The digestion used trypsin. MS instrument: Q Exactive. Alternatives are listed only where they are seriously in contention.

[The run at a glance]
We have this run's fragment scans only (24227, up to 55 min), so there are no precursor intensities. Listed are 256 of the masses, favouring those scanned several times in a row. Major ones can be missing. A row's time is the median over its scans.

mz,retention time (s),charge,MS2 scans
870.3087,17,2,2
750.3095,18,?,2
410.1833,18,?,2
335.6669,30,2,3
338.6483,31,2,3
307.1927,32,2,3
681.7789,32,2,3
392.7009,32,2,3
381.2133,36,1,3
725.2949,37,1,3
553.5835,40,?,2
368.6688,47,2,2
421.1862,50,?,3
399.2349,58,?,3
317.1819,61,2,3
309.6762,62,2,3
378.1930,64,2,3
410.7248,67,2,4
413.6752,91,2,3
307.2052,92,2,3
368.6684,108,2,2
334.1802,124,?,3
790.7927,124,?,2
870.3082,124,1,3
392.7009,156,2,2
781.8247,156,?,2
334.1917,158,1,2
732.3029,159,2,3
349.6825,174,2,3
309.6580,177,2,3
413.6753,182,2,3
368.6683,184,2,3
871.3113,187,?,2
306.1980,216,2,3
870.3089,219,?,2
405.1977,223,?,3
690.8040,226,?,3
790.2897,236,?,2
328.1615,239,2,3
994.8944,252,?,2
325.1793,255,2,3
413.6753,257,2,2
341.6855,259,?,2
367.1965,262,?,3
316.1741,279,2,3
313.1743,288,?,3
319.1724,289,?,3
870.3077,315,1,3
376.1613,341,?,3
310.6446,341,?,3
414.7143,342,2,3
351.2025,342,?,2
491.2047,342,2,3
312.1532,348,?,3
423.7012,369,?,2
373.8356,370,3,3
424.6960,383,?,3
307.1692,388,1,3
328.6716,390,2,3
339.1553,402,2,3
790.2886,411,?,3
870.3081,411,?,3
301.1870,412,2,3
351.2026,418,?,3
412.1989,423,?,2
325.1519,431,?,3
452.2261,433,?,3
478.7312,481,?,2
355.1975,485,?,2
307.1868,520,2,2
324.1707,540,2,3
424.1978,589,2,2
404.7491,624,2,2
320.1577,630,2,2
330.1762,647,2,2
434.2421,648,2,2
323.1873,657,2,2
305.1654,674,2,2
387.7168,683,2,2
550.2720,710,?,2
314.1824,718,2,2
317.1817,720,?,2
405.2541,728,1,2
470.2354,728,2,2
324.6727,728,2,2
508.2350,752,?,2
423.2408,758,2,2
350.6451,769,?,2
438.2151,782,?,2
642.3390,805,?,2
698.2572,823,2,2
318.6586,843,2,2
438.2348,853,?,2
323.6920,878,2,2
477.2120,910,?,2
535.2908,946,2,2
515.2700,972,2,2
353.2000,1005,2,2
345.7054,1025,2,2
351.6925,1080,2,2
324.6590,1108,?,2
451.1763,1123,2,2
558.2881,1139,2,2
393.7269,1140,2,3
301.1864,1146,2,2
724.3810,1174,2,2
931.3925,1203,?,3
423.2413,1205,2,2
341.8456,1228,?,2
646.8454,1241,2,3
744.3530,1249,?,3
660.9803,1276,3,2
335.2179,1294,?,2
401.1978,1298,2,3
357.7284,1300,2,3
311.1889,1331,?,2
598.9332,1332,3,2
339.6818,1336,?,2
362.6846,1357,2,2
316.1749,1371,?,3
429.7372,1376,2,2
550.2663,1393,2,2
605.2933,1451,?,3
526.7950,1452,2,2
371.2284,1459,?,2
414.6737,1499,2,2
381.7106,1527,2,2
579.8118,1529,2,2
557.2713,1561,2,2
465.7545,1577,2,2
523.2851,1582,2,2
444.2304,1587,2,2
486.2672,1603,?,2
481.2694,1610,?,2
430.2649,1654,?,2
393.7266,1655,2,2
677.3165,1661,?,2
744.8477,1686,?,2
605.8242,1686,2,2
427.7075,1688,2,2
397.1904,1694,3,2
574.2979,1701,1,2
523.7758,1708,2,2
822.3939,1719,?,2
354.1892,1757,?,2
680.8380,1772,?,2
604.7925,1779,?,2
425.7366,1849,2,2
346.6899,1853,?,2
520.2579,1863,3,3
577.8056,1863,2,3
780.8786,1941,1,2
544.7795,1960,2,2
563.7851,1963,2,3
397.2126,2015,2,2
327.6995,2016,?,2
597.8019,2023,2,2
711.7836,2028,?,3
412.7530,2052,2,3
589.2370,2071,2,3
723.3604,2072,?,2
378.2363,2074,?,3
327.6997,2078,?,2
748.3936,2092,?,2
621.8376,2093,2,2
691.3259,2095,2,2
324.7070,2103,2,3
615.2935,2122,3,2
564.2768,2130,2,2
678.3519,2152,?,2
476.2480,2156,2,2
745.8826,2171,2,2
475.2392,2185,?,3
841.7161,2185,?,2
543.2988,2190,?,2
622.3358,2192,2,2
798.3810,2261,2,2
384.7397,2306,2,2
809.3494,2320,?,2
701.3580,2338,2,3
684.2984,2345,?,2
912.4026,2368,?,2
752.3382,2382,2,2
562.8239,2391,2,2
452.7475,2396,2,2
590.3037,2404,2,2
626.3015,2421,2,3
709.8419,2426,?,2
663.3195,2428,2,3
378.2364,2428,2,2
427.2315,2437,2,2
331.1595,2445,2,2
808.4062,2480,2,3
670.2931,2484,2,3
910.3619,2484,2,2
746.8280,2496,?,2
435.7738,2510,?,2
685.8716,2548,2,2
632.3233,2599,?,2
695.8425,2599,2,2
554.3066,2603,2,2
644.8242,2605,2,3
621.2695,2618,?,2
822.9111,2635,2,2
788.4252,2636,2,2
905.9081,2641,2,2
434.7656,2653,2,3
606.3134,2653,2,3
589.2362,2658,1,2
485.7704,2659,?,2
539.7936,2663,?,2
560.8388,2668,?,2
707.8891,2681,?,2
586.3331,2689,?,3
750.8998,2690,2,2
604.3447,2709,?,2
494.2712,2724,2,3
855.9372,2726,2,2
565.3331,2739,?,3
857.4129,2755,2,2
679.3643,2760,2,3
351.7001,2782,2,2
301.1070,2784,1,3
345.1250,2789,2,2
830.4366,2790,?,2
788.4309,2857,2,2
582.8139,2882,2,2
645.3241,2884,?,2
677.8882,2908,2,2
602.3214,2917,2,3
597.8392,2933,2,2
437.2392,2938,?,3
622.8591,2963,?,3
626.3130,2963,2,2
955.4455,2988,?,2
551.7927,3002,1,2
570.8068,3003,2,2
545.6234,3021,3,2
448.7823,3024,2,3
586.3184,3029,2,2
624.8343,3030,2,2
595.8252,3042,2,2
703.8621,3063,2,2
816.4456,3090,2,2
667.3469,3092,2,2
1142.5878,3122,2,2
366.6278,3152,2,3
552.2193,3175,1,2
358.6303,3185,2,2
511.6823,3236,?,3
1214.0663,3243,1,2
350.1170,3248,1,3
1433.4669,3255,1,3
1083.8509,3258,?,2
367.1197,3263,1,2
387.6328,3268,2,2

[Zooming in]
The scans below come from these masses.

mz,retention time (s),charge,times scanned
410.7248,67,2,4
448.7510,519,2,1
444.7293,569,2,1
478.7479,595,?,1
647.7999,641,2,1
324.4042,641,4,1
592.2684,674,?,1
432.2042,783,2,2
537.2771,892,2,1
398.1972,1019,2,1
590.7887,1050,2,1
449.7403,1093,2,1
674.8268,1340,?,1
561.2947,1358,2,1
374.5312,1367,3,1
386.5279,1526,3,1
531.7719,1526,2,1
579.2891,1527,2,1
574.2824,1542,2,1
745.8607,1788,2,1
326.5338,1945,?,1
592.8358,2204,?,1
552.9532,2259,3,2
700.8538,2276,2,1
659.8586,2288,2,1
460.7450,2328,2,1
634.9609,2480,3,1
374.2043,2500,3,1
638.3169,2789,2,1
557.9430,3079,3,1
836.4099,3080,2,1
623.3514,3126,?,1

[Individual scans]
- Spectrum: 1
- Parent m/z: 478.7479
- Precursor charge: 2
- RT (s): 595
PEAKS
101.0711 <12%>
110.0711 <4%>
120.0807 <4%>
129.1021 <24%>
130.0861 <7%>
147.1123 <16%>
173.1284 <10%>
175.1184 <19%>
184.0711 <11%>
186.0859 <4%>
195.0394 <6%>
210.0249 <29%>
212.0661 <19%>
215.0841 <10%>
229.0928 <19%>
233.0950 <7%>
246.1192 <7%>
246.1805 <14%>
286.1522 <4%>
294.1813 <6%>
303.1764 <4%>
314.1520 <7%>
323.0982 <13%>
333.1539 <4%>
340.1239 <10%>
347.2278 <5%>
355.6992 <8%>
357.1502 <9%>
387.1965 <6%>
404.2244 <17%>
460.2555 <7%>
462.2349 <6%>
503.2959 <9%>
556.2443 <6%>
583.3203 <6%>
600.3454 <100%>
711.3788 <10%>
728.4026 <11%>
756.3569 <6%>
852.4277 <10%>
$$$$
Potential peptides:
1. NNQPVTQR (confidence 0.99)
Annotation: 101.0711 Q immonium; 175.1184 y1; 212.0661 b2-17; 229.0928 b2; 286.1522 y2-17; 303.1764 y2; 340.1239 b3-17; 355.6992 y6-18^2+; 357.1502 b3; 387.1965 y3-17; 404.2244 y3; 503.2959 y4; 583.3203 y5-17; 600.3454 y5; 711.3788 y6-17; 728.4026 y6

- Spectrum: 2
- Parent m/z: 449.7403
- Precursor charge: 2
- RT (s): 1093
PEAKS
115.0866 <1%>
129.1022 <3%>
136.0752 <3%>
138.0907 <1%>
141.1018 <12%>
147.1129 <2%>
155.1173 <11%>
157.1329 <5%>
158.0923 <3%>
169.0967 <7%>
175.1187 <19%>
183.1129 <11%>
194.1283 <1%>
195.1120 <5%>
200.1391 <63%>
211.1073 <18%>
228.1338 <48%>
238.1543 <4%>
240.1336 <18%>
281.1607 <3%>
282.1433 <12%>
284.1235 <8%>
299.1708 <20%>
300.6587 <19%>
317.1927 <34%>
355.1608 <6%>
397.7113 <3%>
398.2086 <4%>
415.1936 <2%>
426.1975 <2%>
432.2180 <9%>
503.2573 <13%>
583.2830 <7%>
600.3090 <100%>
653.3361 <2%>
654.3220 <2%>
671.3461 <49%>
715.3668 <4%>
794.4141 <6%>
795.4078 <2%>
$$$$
Potential peptides:
1. NLAPADAAR (confidence 0.99)
Annotation: 141.1018 internal-AP-28; 158.0923 y1-17; 169.0967 internal-AP; 175.1187 y1; 200.1391 a2; 211.1073 b2-17; 228.1338 b2; 240.1336 internal-APA; 281.1607 b3-18; 282.1433 b3-17; 284.1235 internal-PAD; 299.1708 b3; 300.6587 y6^2+; 317.1927 y3; 355.1608 internal-APAD; 415.1936 y4-17; 426.1975 internal-PADAA; 432.2180 y4; 503.2573 y5; 583.2830 y6-17; 600.3090 y6; 654.3220 y7-17; 671.3461 y7

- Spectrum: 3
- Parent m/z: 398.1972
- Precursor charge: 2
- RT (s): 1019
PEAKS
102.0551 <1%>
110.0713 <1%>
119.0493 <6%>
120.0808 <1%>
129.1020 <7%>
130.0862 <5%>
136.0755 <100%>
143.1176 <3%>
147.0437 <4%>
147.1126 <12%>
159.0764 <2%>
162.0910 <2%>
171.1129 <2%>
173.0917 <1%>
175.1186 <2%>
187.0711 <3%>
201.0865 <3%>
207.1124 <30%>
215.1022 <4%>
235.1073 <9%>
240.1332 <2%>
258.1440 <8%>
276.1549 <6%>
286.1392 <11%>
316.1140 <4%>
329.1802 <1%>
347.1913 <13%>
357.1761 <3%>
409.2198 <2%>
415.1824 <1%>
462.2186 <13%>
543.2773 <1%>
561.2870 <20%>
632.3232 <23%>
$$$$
Potential peptides:
1. YAVDAEK (confidence 0.99)
Annotation: 102.0551 E immonium; 129.1020 y1-18; 130.0862 y1-17; 136.0755 Y immonium; 143.1176 internal-AV-28; 147.1126 y1; 159.0764 internal-DA-28; 171.1129 internal-AV; 173.0917 internal-AE-28; 187.0711 internal-DA; 201.0865 internal-AE; 207.1124 a2; 215.1022 internal-VD; 235.1073 b2; 258.1440 y2-18; 276.1549 y2; 286.1392 internal-AVD; 316.1140 internal-DAE; 329.1802 y3-18; 347.1913 y3; 357.1761 internal-AVDA; 415.1824 internal-VDAE; 462.2186 y4; 543.2773 y5-18; 561.2870 y5; 632.3232 y6

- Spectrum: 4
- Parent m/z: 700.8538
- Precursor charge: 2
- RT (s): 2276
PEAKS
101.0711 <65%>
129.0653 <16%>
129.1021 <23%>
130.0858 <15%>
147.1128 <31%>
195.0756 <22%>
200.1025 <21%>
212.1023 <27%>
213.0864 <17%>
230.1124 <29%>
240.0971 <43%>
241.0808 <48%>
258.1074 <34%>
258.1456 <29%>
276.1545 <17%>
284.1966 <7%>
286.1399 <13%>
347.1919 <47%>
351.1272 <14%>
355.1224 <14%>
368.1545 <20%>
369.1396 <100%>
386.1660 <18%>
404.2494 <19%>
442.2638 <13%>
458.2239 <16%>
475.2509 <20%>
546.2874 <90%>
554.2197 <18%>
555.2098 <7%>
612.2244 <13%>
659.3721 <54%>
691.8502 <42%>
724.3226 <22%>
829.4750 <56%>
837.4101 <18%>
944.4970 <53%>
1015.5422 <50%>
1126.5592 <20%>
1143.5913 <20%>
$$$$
Potential peptides:
1. QEQADGLIAQAEK (confidence 0.99)
Annotation: 101.0711 a1; 129.1021 y1-18; 130.0858 y1-17; 147.1128 y1; 200.1025 internal-QA; 230.1124 a2; 240.0971 b2-18; 241.0808 b2-17; 258.1074 b2; 258.1456 y2-18; 276.1545 y2; 284.1966 internal-GLI; 286.1399 internal-DGL; 347.1919 y3; 368.1545 b3-18; 369.1396 b3-17; 386.1660 b3; 458.2239 y4-17; 475.2509 y4; 546.2874 y5; 554.2197 b5-18; 555.2098 b5-17; 612.2244 b6-17; 659.3721 y6; 691.8502 precursor-18^2+; 724.3226 b7-18; 829.4750 y8; 837.4101 b8-18; 944.4970 y9; 1015.5422 y10; 1126.5592 y11-17; 1143.5913 y11

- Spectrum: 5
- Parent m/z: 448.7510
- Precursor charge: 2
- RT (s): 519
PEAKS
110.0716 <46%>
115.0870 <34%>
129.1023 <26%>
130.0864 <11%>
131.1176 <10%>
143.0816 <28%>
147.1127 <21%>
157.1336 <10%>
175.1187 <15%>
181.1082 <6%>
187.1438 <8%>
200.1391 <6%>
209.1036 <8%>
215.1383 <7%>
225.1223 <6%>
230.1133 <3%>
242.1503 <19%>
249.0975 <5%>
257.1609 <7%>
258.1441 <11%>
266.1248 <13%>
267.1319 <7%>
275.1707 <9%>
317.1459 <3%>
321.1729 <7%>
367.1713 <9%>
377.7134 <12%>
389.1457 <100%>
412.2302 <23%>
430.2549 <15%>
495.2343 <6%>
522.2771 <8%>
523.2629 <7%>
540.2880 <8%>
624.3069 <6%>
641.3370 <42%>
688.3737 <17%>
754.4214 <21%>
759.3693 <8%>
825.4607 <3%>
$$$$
Potential peptides:
1. AALTQHQK (confidence 0.99)
Annotation: 110.0716 H immonium; 115.0870 a2; 129.1023 y1-18; 130.0864 y1-17; 143.0816 b2; 147.1127 y1; 187.1438 internal-LT-28; 215.1383 internal-LT; 230.1133 internal-TQ; 257.1609 y2-18; 258.1441 y2-17; 266.1248 internal-QH; 275.1707 y2; 321.1729 y5^2+; 367.1713 internal-TQH; 377.7134 y6^2+; 412.2302 y3; 495.2343 internal-TQHQ; 522.2771 y4-18; 523.2629 y4-17; 540.2880 y4; 624.3069 y5-17; 641.3370 y5; 754.4214 y6; 825.4607 y7

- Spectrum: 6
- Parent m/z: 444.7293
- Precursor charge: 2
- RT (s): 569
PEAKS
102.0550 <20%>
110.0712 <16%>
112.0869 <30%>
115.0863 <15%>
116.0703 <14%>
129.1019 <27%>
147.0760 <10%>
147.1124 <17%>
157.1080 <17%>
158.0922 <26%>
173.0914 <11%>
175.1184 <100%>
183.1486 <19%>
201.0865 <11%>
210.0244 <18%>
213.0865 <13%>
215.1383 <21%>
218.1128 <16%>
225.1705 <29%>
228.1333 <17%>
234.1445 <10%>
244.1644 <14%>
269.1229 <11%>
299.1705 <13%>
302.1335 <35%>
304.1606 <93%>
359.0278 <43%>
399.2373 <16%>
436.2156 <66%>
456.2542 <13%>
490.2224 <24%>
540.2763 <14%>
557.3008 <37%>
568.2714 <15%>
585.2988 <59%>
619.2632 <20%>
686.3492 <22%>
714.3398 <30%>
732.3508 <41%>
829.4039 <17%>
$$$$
Potential peptides:
1. RIEGEER (confidence 0.99)
Annotation: 102.0550 E immonium; 112.0869 R-17 immonium; 157.1080 y1-18; 158.0922 y1-17; 175.1184 y1; 304.1606 y2; 399.2373 b3; 436.2156 precursor-17^2+; 456.2542 b4; 490.2224 y4; 557.3008 a5; 568.2714 b5-17; 585.2988 b5; 619.2632 y5; 686.3492 a6; 714.3398 b6; 732.3508 y6

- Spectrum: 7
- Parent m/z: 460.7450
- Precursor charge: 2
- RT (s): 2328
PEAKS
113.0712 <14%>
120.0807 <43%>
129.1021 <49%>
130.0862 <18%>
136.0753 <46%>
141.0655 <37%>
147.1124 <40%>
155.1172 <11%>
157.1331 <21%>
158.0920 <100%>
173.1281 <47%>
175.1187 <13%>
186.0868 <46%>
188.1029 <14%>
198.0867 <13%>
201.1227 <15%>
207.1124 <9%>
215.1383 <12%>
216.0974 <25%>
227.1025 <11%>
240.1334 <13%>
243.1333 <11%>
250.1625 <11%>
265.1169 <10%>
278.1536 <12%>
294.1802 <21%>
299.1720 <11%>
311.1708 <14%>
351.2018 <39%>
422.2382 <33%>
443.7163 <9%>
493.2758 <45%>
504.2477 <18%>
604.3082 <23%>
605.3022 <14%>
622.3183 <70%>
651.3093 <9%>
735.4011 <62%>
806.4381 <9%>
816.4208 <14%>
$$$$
Potential peptides:
1. NALEAAGFK (confidence 0.99)
Annotation: 120.0807 F immonium; 129.1021 y1-18; 130.0862 y1-17; 147.1124 y1; 158.0920 a2; 186.0868 b2; 215.1383 internal-LE-28; 243.1333 internal-LE; 294.1802 y2; 299.1720 b3; 351.2018 y3; 422.2382 y4; 493.2758 y5; 604.3082 y6-18; 622.3183 y6; 735.4011 y7; 806.4381 y8

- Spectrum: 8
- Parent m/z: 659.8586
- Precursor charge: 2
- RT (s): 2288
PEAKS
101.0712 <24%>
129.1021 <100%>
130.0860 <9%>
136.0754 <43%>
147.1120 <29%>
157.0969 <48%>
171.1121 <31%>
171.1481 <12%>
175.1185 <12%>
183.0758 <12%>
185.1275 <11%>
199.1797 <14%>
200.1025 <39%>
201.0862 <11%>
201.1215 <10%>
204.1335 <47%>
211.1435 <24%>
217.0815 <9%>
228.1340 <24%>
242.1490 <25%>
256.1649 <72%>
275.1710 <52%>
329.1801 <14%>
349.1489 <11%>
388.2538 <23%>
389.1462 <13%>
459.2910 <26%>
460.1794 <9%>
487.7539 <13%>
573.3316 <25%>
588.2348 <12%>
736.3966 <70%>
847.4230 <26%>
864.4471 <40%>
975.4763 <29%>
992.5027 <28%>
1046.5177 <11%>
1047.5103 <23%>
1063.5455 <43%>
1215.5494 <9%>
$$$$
Potential peptides:
1. VGVAQQYNALAGK (confidence 0.99)
Annotation: 101.0712 Q immonium; 129.1021 a2; 130.0860 y1-17; 136.0754 Y immonium; 147.1120 y1; 157.0969 b2; 171.1121 internal-VA; 185.1275 internal-AL; 200.1025 internal-AQ; 204.1335 y2; 228.1340 internal-GVA; 242.1490 internal-LAG; 256.1649 b3; 275.1710 y3; 349.1489 internal-YNA; 388.2538 y4; 459.2910 y5; 573.3316 y6; 736.3966 y7; 847.4230 y8-17; 864.4471 y8; 975.4763 y9-17; 992.5027 y9; 1046.5177 y10-17; 1063.5455 y10

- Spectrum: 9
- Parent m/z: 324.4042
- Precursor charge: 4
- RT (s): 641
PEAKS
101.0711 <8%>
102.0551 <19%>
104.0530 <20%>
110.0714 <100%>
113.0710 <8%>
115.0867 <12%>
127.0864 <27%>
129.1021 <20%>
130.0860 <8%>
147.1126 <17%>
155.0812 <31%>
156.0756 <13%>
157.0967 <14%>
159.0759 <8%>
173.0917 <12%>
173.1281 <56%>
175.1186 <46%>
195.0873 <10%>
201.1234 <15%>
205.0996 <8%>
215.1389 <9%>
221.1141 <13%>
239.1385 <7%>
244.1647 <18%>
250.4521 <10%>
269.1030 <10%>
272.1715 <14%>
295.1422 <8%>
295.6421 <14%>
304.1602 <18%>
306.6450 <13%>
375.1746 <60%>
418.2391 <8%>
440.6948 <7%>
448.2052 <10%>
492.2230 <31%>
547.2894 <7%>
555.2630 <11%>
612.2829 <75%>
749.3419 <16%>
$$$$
Potential peptides:
1. IEATMHGGGHER (confidence 0.65)
2. LEATMHGGGHER (confidence 0.30)
These differ only by I and L, which have the same mass.
Annotation, assuming the first: 102.0551 E immonium; 104.0530 M immonium; 110.0714 H immonium; 155.0812 internal-AT-18; 173.0917 internal-AT; 175.1186 y1; 195.0873 internal-HG; 215.1389 a2; 221.1141 y3^2+; 250.4521 y7^3+; 304.1602 y2; 306.6450 y6^2+; 375.1746 y7^2+; 440.6948 y8^2+; 555.2630 y5; 612.2829 y6; 749.3419 y7

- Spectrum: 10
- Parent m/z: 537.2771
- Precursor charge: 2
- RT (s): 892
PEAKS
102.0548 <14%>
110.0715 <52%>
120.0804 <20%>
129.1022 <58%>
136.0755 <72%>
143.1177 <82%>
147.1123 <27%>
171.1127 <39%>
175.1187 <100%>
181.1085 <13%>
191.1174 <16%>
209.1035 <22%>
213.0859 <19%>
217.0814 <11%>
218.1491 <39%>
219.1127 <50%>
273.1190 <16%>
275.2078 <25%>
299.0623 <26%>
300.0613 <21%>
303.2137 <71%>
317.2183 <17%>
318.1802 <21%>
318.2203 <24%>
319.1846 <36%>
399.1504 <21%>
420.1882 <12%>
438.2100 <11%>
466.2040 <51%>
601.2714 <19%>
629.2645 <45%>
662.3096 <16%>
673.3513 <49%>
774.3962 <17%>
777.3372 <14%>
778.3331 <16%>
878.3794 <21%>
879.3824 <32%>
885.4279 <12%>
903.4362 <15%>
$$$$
Potential peptides:
1. GLETPDADKK (confidence 0.99)
Annotation: 102.0548 E immonium; 129.1022 y1-18; 143.1177 a2; 147.1123 y1; 171.1127 b2; 275.2078 y2; 399.1504 internal-PDAD; 673.3513 y6; 774.3962 y7; 885.4279 y8-18; 903.4362 y8

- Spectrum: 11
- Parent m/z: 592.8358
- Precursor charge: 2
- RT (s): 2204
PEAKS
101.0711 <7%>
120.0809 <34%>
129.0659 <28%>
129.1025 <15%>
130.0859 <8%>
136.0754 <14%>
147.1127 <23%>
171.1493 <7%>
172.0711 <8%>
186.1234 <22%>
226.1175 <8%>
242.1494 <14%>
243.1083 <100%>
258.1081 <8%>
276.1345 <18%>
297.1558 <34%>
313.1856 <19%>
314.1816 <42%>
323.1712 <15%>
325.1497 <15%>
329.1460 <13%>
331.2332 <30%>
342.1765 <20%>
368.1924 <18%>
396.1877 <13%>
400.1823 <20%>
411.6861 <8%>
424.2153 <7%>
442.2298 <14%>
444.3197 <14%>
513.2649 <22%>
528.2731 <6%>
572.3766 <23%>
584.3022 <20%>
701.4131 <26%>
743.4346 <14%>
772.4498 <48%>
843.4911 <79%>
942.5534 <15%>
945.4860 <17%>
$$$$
Potential peptides:
1. AGNVAAEGAIALK (confidence 0.85)
2. AGNVAAEGAIAIK (confidence 0.15)
These differ only by I and L, which have the same mass.
Annotation, assuming the first: 101.0711 a2; 129.0659 b2; 129.1025 y1-18; 130.0859 y1-17; 147.1127 y1; 172.0711 internal-GN; 242.1494 internal-VAA; 243.1083 b3; 258.1081 internal-AEG; 313.1856 internal-GAIA; 314.1816 a4; 325.1497 b4-17; 329.1460 internal-AAEG; 331.2332 y3; 342.1765 b4; 396.1877 b5-17; 444.3197 y4; 572.3766 y6; 701.4131 y7; 772.4498 y8; 843.4911 y9; 942.5534 y10

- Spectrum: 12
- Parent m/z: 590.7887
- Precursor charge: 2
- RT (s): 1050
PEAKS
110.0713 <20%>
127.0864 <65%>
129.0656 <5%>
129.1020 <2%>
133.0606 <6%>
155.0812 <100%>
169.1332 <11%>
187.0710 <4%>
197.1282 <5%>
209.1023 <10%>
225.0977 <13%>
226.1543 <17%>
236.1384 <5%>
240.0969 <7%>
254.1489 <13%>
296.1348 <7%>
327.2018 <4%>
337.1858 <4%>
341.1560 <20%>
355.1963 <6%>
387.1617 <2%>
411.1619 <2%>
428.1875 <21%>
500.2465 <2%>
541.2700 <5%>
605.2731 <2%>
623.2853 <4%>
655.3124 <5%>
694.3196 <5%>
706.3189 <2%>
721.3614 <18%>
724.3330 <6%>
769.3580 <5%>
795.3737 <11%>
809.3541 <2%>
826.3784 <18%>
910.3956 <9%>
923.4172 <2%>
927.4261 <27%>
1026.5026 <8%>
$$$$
Potential peptides:
1. GPVTGNNISHAN (confidence 0.99)
Annotation: 110.0713 H immonium; 127.0864 a2; 133.0606 y1; 155.0812 b2; 169.1332 internal-PV-28; 187.0710 y2-17; 197.1282 internal-PV; 209.1023 internal-HA; 225.0977 internal-SH; 226.1543 a3; 236.1384 b3-18; 254.1489 b3; 296.1348 internal-SHA; 327.2018 a4; 337.1858 b4-18; 341.1560 y3; 355.1963 b4; 387.1617 internal-TGNN; 411.1619 y4-17; 428.1875 y4; 541.2700 y5; 655.3124 y6; 769.3580 y7; 809.3541 y8-17; 826.3784 y8; 910.3956 y9-17; 927.4261 y9; 1026.5026 y10

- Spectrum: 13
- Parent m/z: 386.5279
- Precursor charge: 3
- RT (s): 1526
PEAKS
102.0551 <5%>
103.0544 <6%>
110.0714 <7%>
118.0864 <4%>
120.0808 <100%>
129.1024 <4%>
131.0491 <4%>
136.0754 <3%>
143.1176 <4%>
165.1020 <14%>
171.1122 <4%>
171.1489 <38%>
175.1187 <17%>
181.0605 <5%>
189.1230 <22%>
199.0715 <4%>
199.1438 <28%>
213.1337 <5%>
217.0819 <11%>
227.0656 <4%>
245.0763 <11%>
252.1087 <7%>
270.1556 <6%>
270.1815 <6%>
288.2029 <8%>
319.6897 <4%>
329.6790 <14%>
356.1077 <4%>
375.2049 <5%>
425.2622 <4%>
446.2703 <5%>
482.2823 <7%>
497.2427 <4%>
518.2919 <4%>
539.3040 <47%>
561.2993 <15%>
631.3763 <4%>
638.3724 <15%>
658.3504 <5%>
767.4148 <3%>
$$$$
Potential peptides:
1. FQDEVGGHIR (confidence 0.65)
2. FQDEVGGHLR (confidence 0.35)
These differ only by I and L, which have the same mass.
Annotation, assuming the first: 102.0551 E immonium; 110.0714 H immonium; 120.0808 F immonium; 175.1187 y1; 213.1337 y3^2+; 217.0819 internal-DE-28; 227.0656 internal-DE-18; 245.0763 internal-DE; 252.1087 internal-GGH; 270.1556 y5^2+; 288.2029 y2; 319.6897 y6^2+; 375.2049 y7-18^2+; 425.2622 y3; 482.2823 y4; 497.2427 y9-17^2+; 539.3040 y5; 638.3724 y6; 767.4148 y7

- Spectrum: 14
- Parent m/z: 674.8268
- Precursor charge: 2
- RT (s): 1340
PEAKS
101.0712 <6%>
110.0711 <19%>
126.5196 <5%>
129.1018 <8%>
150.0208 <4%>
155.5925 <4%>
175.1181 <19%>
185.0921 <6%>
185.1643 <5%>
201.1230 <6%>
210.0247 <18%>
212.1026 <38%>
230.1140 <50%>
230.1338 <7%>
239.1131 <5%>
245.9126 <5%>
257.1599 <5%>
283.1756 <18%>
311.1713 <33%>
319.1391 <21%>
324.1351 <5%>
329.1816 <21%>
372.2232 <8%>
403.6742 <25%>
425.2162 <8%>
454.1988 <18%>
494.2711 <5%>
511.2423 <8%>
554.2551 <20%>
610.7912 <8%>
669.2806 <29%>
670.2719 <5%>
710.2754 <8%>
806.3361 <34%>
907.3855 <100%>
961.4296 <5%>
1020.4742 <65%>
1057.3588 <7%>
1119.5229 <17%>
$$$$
Potential peptides:
1. GATVITHDESYR (confidence 0.99)
Annotation: 101.0712 a2; 110.0711 H immonium; 175.1181 y1; 201.1230 internal-TV; 212.1026 b3-18; 230.1140 b3; 239.1131 internal-TH; 311.1713 b4-18; 329.1816 b4; 403.6742 y6^2+; 425.2162 y3; 454.1988 y7^2+; 554.2551 y4; 610.7912 y10^2+; 669.2806 y5; 806.3361 y6; 907.3855 y7; 1020.4742 y8; 1119.5229 y9

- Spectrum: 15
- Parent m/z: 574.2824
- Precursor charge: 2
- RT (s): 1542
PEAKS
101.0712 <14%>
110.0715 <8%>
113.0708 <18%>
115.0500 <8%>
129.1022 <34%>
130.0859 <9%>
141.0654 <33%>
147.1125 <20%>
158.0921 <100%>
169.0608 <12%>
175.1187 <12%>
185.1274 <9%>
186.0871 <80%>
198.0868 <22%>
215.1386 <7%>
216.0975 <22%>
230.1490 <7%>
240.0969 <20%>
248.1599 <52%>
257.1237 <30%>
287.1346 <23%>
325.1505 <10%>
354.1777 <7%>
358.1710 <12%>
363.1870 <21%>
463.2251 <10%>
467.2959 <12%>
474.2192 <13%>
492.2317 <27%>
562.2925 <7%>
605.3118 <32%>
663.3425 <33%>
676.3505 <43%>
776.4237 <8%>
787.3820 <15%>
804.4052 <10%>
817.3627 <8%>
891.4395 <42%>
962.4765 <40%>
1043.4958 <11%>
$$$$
Potential peptides:
1. NAASQALEDTK (confidence 0.99)
Annotation: 101.0712 Q immonium; 129.1022 y1-18; 130.0859 y1-17; 147.1125 y1; 158.0921 a2; 169.0608 b2-17; 185.1274 internal-AL; 186.0871 b2; 198.0868 internal-SQ-18; 216.0975 internal-SQ; 230.1490 y2-18; 240.0969 b3-17; 248.1599 y2; 257.1237 b3; 287.1346 internal-ASQ; 358.1710 internal-AASQ; 363.1870 y3; 474.2192 y4-18; 492.2317 y4; 605.3118 y5; 676.3505 y6; 787.3820 y7-17; 804.4052 y7; 891.4395 y8; 962.4765 y9

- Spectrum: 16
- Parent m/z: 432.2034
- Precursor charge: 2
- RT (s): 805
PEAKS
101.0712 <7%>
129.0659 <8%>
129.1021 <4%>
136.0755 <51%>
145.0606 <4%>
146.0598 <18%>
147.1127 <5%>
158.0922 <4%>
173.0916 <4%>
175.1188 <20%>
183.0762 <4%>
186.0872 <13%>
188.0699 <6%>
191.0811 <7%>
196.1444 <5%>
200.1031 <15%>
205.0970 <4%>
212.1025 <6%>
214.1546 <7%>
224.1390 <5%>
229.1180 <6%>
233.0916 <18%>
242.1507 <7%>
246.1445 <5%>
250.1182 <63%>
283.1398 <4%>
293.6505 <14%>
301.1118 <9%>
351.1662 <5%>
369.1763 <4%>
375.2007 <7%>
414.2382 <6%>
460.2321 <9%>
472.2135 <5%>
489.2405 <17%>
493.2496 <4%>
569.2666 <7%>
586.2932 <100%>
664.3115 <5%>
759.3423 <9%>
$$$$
Potential peptides:
1. NYPNAER (confidence 0.75)
Annotation: 136.0755 Y immonium; 158.0922 y1-17; 175.1188 y1; 186.0872 internal-NA; 212.1025 internal-PN; 250.1182 a2; 283.1398 internal-PNA; 293.6505 y5^2+; 375.2007 y3; 472.2135 y4-17; 489.2405 y4; 569.2666 y5-17; 586.2932 y5

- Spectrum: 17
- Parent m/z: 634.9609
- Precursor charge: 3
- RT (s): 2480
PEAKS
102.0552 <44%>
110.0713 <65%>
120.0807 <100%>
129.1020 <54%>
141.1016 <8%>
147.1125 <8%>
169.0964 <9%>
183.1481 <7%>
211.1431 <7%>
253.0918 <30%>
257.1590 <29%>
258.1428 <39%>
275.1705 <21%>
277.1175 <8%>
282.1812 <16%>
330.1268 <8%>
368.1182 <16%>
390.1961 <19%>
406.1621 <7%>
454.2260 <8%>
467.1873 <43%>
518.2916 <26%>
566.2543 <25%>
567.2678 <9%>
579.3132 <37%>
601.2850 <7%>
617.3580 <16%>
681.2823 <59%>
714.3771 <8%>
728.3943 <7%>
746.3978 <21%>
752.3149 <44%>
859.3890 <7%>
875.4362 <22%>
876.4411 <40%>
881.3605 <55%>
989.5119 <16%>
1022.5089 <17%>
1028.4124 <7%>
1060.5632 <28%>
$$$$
Potential peptides:
1. HDDVVDAEFEEVKDQK (confidence 0.99)
Annotation: 102.0552 E immonium; 110.0713 H immonium; 120.0807 F immonium; 129.1020 y1-18; 147.1125 y1; 253.0918 b2; 257.1590 y2-18; 258.1428 y2-17; 275.1705 y2; 277.1175 internal-EF; 330.1268 internal-DDV; 368.1182 b3; 390.1961 y3; 406.1621 internal-EFE; 467.1873 b4; 518.2916 y4; 566.2543 b5; 567.2678 y9-18^2+; 617.3580 y5; 681.2823 b6; 728.3943 y6-18; 746.3978 y6; 752.3149 b7; 875.4362 y7; 881.3605 b8; 1022.5089 y8

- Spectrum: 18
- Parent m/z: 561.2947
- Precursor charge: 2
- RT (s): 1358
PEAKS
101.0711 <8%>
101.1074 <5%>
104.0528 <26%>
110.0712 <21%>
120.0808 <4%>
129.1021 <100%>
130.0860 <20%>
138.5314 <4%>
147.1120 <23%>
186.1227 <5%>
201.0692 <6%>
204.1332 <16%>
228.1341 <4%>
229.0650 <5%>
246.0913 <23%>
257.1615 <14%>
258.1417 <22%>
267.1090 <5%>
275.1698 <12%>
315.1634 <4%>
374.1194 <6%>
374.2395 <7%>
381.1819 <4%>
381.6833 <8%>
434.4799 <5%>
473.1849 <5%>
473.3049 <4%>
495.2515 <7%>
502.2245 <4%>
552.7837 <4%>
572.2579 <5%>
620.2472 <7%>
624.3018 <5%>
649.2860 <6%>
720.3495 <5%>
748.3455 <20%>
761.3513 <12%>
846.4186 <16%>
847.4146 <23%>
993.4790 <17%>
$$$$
Potential peptides:
1. KFDEEVVQK (confidence 0.99)
Annotation: 101.0711 Q immonium; 101.1074 a1; 120.0808 F immonium; 129.1021 y1-18; 130.0860 y1-17; 147.1120 y1; 257.1615 y2-18; 258.1417 y2-17; 275.1698 y2; 374.1194 internal-DEE; 374.2395 y3; 473.1849 internal-DEEV; 473.3049 y4; 502.2245 b4-18; 552.7837 precursor-17^2+; 649.2860 b5; 720.3495 a6; 748.3455 b6; 846.4186 y7; 847.4146 b7; 993.4790 y8

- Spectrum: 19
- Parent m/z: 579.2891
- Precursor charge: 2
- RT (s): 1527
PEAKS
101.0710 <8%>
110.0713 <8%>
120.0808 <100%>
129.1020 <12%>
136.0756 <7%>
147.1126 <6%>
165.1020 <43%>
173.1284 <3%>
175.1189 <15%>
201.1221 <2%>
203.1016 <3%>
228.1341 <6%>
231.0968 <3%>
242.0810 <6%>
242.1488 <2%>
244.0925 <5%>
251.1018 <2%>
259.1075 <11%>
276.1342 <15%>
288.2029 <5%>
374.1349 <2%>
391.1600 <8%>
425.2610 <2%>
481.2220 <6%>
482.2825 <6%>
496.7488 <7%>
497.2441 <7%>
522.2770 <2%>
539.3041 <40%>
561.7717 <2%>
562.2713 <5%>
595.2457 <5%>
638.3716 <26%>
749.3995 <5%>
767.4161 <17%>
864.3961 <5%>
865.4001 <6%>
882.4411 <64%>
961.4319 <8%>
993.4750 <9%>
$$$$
Potential peptides:
1. FQDEVGGHIR (confidence 0.65)
2. FQDEVGGHLR (confidence 0.35)
These differ only by I and L, which have the same mass.
Annotation, assuming the first: 101.0710 Q immonium; 110.0713 H immonium; 120.0808 F immonium; 175.1189 y1; 244.0925 internal-QD; 259.1075 b2-17; 276.1342 b2; 288.2029 y2; 374.1349 b3-17; 391.1600 b3; 425.2610 y3; 482.2825 y4; 496.7488 y9-18^2+; 497.2441 y9-17^2+; 522.2770 y5-17; 539.3041 y5; 638.3716 y6; 749.3995 y7-18; 767.4161 y7; 882.4411 y8; 993.4750 y9-17

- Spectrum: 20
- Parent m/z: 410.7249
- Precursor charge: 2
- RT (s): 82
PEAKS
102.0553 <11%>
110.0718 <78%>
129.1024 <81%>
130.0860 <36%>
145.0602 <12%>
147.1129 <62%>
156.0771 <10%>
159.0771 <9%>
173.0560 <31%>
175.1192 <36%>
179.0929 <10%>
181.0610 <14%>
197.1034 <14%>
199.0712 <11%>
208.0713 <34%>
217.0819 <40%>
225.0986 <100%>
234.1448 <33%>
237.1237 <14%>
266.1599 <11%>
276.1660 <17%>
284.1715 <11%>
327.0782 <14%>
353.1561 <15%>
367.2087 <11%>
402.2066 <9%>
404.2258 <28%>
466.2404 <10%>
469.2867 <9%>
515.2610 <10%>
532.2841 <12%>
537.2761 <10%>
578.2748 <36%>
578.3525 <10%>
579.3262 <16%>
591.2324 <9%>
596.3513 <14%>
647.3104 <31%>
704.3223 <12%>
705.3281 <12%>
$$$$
Potential peptides:
1. SHQLAHK (confidence 0.98)
Annotation: 110.0718 H immonium; 129.1024 y1-18; 130.0860 y1-17; 147.1129 y1; 197.1034 a2; 225.0986 b2; 266.1599 y2-18; 284.1715 y2; 353.1561 b3; 367.2087 y6^2+; 466.2404 b4; 537.2761 b5; 579.3262 y5-17; 596.3513 y5

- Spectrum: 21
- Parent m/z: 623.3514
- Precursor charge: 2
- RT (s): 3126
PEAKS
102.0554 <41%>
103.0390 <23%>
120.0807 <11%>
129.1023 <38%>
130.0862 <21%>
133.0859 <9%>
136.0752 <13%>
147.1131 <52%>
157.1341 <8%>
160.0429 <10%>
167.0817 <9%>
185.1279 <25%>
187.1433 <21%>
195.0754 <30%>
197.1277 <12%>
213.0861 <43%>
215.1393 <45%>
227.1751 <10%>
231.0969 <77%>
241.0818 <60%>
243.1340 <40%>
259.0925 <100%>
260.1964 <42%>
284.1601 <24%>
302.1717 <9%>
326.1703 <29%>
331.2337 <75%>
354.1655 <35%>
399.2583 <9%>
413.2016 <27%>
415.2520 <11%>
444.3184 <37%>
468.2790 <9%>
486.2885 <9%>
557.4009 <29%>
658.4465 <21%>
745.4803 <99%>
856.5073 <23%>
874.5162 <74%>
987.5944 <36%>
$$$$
Potential peptides:
1. EEIESTLLALK (confidence 0.99)
Annotation: 102.0554 a1; 129.1023 y1-18; 130.0862 y1-17; 147.1131 y1; 157.1341 internal-LA-28; 185.1279 internal-LA; 187.1433 internal-TL-28; 197.1277 internal-TL-18; 215.1393 internal-TL; 227.1751 internal-LL; 231.0969 a2; 241.0818 b2-18; 243.1340 internal-EI; 259.0925 b2; 260.1964 y2; 284.1601 internal-STL-18; 302.1717 internal-STL; 331.2337 y3; 354.1655 b3-18; 399.2583 internal-TLLA; 415.2520 internal-STLL; 444.3184 y4; 557.4009 y5; 658.4465 y6; 745.4803 y7; 856.5073 y8-18; 874.5162 y8; 987.5944 y9

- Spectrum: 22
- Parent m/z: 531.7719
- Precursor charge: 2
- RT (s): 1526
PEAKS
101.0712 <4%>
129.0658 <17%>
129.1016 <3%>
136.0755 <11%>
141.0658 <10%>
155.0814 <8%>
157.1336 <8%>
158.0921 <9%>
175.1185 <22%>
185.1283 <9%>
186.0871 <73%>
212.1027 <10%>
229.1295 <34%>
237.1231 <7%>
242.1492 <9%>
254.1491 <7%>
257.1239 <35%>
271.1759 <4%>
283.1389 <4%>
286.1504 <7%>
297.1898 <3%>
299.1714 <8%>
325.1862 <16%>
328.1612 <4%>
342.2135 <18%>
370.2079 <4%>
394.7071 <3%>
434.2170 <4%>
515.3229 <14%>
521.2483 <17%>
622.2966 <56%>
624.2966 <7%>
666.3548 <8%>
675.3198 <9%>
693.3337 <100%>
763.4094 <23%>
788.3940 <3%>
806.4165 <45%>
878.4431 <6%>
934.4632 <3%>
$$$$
Potential peptides:
1. AGGALATSMQR (confidence 0.99)
Annotation: 101.0712 a2; 129.0658 b2; 157.1336 internal-AL-28; 158.0921 a3; 175.1185 y1; 185.1283 internal-AL; 186.0871 b3; 229.1295 a4; 242.1492 internal-GAL; 257.1239 b4; 286.1504 y2-17; 299.1714 internal-GGAL; 342.2135 a5; 370.2079 b5; 394.7071 y7-18^2+; 434.2170 y3; 521.2483 y4; 622.2966 y5; 675.3198 y6-18; 693.3337 y6; 806.4165 y7

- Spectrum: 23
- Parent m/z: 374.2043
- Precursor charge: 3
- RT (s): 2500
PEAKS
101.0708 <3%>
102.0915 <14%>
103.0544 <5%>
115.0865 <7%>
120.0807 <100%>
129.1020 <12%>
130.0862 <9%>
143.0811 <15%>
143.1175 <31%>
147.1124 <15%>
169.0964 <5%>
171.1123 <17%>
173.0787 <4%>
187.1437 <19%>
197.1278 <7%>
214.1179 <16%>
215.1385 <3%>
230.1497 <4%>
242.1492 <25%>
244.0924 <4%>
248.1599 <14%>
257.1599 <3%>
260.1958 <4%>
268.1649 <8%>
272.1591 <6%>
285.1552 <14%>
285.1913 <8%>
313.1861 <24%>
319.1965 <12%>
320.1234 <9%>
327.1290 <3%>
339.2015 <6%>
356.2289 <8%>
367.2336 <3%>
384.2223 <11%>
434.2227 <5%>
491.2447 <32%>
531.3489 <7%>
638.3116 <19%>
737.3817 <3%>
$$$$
Potential peptides:
1. AVAAAVFGDATK (confidence 0.99)
Annotation: 115.0865 internal-AA-28; 120.0807 F immonium; 129.1020 y1-18; 130.0862 y1-17; 143.0811 internal-AA; 143.1175 a2; 147.1124 y1; 171.1123 b2; 214.1179 internal-AAA; 230.1497 y2-18; 242.1492 b3; 244.0924 internal-GDA; 248.1599 y2; 285.1913 a4; 313.1861 b4; 319.1965 y3; 320.1234 internal-FGD; 356.2289 a5; 384.2223 b5; 434.2227 y4; 491.2447 y5; 638.3116 y6; 737.3817 y7

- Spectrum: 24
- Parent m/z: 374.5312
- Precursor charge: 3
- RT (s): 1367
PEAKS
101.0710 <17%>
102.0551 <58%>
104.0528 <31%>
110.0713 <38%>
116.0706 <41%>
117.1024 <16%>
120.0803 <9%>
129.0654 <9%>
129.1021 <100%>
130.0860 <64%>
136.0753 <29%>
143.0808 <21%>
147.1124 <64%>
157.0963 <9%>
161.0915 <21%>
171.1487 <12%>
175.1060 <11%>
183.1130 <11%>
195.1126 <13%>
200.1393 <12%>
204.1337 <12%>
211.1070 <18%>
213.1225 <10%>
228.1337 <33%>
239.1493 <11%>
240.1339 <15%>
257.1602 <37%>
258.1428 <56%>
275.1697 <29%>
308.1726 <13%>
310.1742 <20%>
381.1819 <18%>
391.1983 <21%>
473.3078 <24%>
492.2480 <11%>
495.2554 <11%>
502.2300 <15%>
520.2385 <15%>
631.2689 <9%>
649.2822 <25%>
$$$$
The same neutral mass as scan 18, in a different charge state and at about the same time. Recurring here: that scan's b5, y1, y2 and y4.
Potential peptides:
1. KFDEEVVQK (confidence 0.99)
Annotation: 101.0710 Q immonium; 102.0551 E immonium; 120.0803 F immonium; 129.1021 y1-18; 130.0860 y1-17; 147.1124 y1; 257.1602 y2-18; 258.1428 y2-17; 275.1697 y2; 391.1983 b3; 473.3078 y4; 492.2480 a4; 502.2300 b4-18; 520.2385 b4; 631.2689 b5-18; 649.2822 b5

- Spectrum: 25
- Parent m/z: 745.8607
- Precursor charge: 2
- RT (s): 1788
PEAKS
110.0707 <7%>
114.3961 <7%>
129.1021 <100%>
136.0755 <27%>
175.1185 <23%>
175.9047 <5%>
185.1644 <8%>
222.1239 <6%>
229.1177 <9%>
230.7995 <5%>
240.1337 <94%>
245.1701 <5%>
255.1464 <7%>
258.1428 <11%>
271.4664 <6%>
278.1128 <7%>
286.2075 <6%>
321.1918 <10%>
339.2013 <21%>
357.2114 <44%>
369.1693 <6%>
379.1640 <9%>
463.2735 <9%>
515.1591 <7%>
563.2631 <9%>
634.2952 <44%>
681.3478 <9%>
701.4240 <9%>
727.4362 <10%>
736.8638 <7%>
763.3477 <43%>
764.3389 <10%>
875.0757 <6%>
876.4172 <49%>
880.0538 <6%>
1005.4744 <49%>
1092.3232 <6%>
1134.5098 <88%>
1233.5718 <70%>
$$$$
Potential peptides:
1. EKVEEIEAEQMR (confidence 0.99)
Annotation: 175.1185 y1; 229.1177 internal-VE; 240.1337 b2-18; 258.1428 b2; 339.2013 b3-18; 357.2114 b3; 563.2631 y4; 634.2952 y5; 681.3478 y11^2+; 736.8638 precursor-18^2+; 763.3477 y6; 876.4172 y7; 1005.4744 y8; 1134.5098 y9; 1233.5718 y10

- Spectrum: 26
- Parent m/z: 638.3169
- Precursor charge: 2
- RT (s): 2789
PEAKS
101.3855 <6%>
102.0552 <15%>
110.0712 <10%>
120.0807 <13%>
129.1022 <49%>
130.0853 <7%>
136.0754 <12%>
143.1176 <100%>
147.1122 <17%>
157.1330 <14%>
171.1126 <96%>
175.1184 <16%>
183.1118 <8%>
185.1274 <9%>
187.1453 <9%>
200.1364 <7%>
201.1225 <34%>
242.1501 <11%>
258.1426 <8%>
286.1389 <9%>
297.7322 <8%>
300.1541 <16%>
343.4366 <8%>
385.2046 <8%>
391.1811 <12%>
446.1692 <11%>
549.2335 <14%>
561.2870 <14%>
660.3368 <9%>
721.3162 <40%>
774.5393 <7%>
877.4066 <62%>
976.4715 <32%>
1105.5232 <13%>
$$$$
Potential peptides:
1. GLEVGVC(+57.02)GLDEK (confidence 0.99)
Annotation: 102.0552 E immonium; 129.1022 y1-18; 130.0853 y1-17; 143.1176 a2; 147.1122 y1; 171.1126 b2; 258.1426 y2-18; 286.1389 internal-EVG; 300.1541 b3; 385.2046 internal-EVGV; 391.1811 y3; 446.1692 internal-C(+57.02)GLD; 561.2870 y5; 721.3162 y6; 877.4066 y8; 976.4715 y9; 1105.5232 y10

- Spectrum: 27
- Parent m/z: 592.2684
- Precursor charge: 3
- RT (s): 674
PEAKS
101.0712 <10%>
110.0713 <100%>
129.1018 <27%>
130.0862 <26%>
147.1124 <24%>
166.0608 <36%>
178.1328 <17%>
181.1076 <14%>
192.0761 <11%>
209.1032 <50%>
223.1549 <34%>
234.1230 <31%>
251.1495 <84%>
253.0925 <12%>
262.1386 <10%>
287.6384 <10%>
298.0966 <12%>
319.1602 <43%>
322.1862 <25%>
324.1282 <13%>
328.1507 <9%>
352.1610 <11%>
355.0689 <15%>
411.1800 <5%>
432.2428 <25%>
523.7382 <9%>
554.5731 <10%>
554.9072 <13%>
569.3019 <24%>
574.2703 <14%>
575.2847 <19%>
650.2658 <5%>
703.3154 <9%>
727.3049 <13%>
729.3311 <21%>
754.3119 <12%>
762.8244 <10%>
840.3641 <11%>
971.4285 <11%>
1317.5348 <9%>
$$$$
Potential peptides:
1. LHAHDETNQC(+57.02)HIGDK (confidence 0.99)
Annotation: 101.0712 Q immonium; 110.0713 H immonium; 129.1018 y1-18; 130.0862 y1-17; 147.1124 y1; 181.1076 internal-HA-28; 209.1032 internal-HA; 223.1549 a2; 251.1495 b2; 253.0925 internal-HD; 262.1386 y2; 287.6384 b5^2+; 298.0966 internal-C(+57.02)H; 319.1602 y3; 322.1862 b3; 324.1282 internal-AHD; 352.1610 b6^2+; 411.1800 internal-C(+57.02)HI; 432.2428 y4; 523.7382 b9^2+; 554.5731 y14^3+; 554.9072 y14^3+ M+1; 569.3019 y5; 574.2703 b5; 650.2658 y11-17^2+; 703.3154 b6; 727.3049 y12^2+; 729.3311 y6; 754.3119 y13-17^2+; 762.8244 y13^2+; 840.3641 y7-17; 971.4285 y8

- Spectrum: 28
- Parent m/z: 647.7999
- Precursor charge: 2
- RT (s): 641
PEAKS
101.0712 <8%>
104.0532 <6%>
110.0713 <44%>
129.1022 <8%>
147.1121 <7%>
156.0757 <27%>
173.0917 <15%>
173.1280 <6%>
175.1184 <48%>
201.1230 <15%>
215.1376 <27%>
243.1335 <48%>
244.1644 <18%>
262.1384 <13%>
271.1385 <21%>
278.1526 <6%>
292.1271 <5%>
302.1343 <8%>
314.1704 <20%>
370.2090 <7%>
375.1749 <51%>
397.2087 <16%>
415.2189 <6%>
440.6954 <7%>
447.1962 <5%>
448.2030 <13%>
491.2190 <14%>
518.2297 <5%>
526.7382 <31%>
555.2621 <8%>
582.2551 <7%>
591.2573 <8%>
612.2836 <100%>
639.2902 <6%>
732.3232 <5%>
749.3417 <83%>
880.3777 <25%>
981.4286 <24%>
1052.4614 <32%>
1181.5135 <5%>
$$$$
Potential peptides:
1. IEATMHGGGHER (confidence 0.65)
2. LEATMHGGGHER (confidence 0.30)
These differ only by I and L, which have the same mass.
Annotation, assuming the first: 104.0532 M immonium; 110.0713 H immonium; 173.0917 internal-AT; 175.1184 y1; 215.1376 a2; 243.1335 b2; 302.1343 internal-EAT; 314.1704 b3; 375.1749 y7^2+; 397.2087 b4-18; 415.2189 b4; 440.6954 y8^2+; 491.2190 y9^2+; 526.7382 y10^2+; 555.2621 y5; 582.2551 y11-18^2+; 591.2573 y11^2+; 612.2836 y6; 639.2902 precursor-17^2+; 749.3417 y7; 880.3777 y8; 981.4286 y9; 1052.4614 y10; 1181.5135 y11

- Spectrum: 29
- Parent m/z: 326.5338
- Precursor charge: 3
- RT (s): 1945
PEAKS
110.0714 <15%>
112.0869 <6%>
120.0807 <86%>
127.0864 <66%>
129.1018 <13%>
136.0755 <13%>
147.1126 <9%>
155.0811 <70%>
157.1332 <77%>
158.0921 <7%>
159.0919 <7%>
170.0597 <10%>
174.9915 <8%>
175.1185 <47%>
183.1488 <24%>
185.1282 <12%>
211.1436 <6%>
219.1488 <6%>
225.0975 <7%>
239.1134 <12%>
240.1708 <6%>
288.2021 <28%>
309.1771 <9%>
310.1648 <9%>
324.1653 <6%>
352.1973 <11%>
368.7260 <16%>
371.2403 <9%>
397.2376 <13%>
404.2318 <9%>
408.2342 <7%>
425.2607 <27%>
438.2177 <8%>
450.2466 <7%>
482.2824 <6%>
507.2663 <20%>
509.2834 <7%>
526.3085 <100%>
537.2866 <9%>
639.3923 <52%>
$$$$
Potential peptides:
1. ALGPITHIR (confidence 0.99)
Annotation: 110.0714 H immonium; 112.0869 R-17 immonium; 127.0864 internal-GP-28; 155.0811 internal-GP; 157.1332 a2; 158.0921 y1-17; 175.1185 y1; 183.1488 internal-PI-28; 185.1282 b2; 211.1436 internal-PI; 239.1134 internal-TH; 288.2021 y2; 352.1973 internal-ITH; 368.7260 y6^2+; 397.2376 y7^2+; 408.2342 y3-17; 425.2607 y3; 509.2834 y4-17; 526.3085 y4; 639.3923 y5

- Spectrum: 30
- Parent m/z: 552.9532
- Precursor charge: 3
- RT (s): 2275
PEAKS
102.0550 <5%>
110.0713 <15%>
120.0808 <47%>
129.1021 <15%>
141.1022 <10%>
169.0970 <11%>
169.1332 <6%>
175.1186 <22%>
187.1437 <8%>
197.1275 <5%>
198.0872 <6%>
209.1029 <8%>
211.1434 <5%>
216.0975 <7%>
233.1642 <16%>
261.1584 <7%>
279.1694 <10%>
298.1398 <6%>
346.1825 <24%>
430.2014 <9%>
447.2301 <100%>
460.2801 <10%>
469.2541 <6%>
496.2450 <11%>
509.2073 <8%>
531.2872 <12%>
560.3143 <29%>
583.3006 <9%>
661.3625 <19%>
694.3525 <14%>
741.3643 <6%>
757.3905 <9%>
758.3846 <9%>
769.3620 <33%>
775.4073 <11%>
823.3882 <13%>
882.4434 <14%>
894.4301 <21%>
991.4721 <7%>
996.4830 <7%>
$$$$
Potential peptides:
1. FLAHNGEINTITGNR (confidence 0.99)
Annotation: 102.0550 E immonium; 110.0713 H immonium; 120.0808 F immonium; 175.1186 y1; 198.0872 internal-NT-18; 209.1029 internal-AH; 216.0975 internal-NT; 233.1642 a2; 261.1584 b2; 346.1825 y3; 430.2014 y4-17; 447.2301 y4; 469.2541 b4; 560.3143 y5; 583.3006 b5; 661.3625 y6; 741.3643 a7; 757.3905 y7-18; 758.3846 y7-17; 769.3620 b7; 775.4073 y7; 882.4434 b8; 996.4830 b9

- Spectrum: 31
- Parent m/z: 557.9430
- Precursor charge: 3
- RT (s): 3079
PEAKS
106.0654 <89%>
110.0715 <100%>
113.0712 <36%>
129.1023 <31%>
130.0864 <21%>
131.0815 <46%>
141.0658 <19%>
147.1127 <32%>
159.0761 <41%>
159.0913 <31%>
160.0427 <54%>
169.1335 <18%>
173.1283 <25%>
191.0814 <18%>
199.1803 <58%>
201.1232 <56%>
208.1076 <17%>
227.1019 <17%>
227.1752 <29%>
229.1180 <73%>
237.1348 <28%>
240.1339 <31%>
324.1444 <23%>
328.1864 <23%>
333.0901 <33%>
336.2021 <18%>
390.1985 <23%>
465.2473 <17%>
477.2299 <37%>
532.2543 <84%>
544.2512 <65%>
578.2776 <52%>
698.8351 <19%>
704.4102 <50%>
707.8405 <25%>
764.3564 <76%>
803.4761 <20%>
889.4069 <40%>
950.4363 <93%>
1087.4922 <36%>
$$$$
Potential peptides:
1. GTVEVVHWWTSGGEK (confidence 0.99)
Annotation: 110.0715 H immonium; 129.1023 y1-18; 130.0864 y1-17; 131.0815 a2; 141.0658 b2-18; 147.1127 y1; 159.0761 b2; 159.0913 W immonium; 173.1283 internal-TV-28; 201.1232 internal-TV; 229.1180 internal-VE; 237.1348 internal-VH; 240.1339 b3-18; 324.1444 internal-HW; 328.1864 internal-VEV; 336.2021 internal-VVH; 390.1985 y4; 465.2473 internal-EVVH; 477.2299 y5; 544.2512 y9^2+; 578.2776 y6; 698.8351 b13^2+; 707.8405 y12^2+; 764.3564 y7; 950.4363 y8; 1087.4922 y9

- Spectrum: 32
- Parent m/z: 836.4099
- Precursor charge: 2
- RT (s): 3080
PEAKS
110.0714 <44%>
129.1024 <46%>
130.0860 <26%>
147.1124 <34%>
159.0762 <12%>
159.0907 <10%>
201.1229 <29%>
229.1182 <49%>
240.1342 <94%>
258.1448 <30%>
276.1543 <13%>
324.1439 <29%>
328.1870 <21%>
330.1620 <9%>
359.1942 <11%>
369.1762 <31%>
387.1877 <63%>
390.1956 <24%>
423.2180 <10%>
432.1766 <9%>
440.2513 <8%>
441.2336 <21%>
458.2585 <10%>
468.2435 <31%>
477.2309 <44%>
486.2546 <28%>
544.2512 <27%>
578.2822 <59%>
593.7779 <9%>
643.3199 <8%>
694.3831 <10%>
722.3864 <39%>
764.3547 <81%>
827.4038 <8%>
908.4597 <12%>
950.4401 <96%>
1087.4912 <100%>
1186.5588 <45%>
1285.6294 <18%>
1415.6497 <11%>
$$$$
The same neutral mass as scan 31, in a different charge state and at about the same time. The peaks in common include that scan's y1, y4, y5, y6, y7, y8, y9 and y9^2+.
Potential peptides:
1. GTVEVVHWWTSGGEK (confidence 0.99)
Annotation: 110.0714 H immonium; 129.1024 y1-18; 130.0860 y1-17; 147.1124 y1; 159.0762 b2; 159.0907 W immonium; 201.1229 internal-TV; 229.1182 internal-VE; 240.1342 b3-18; 258.1448 b3; 276.1543 y2; 324.1439 internal-HW; 328.1870 internal-VEV; 359.1942 a4; 369.1762 b4-18; 387.1877 b4; 390.1956 y4; 458.2585 a5; 468.2435 b5-18; 477.2309 y5; 486.2546 b5; 544.2512 y9^2+; 578.2822 y6; 593.7779 y10^2+; 643.3199 y11^2+; 694.3831 a7; 722.3864 b7; 764.3547 y7; 827.4038 precursor-18^2+; 908.4597 b8; 950.4401 y8; 1087.4912 y9; 1186.5588 y10; 1285.6294 y11

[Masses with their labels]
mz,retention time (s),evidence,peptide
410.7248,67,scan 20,SHQLAHK
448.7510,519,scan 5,AALTQHQK
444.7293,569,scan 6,RIEGEER
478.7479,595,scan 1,NNQPVTQR
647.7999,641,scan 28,IEATMHGGGHER (I or L uncertain)
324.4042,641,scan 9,IEATMHGGGHER (I or L uncertain)
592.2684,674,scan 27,LHAHDETNQC(+57.02)HIGDK
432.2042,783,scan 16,NYPNAER (uncertain)
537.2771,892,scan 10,GLETPDADKK
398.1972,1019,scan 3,YAVDAEK
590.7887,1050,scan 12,GPVTGNNISHAN
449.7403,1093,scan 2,NLAPADAAR
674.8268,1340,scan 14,GATVITHDESYR
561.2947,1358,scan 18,KFDEEVVQK
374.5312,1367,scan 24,KFDEEVVQK
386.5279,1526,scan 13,FQDEVGGHIR (I or L uncertain)
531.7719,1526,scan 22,AGGALATSMQR
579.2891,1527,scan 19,FQDEVGGHIR (I or L uncertain)
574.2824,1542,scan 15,NAASQALEDTK
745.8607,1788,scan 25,EKVEEIEAEQMR
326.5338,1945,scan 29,ALGPITHIR
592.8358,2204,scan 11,AGNVAAEGAIALK
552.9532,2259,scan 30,FLAHNGEINTITGNR
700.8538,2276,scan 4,QEQADGLIAQAEK
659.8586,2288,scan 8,VGVAQQYNALAGK
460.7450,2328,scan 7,NALEAAGFK
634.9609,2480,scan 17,HDDVVDAEFEEVKDQK
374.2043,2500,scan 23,AVAAAVFGDATK
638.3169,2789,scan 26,GLEVGVC(+57.02)GLDEK
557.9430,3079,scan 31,GTVEVVHWWTSGGEK
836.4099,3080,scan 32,GTVEVVHWWTSGGEK
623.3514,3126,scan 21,EEIESTLLALK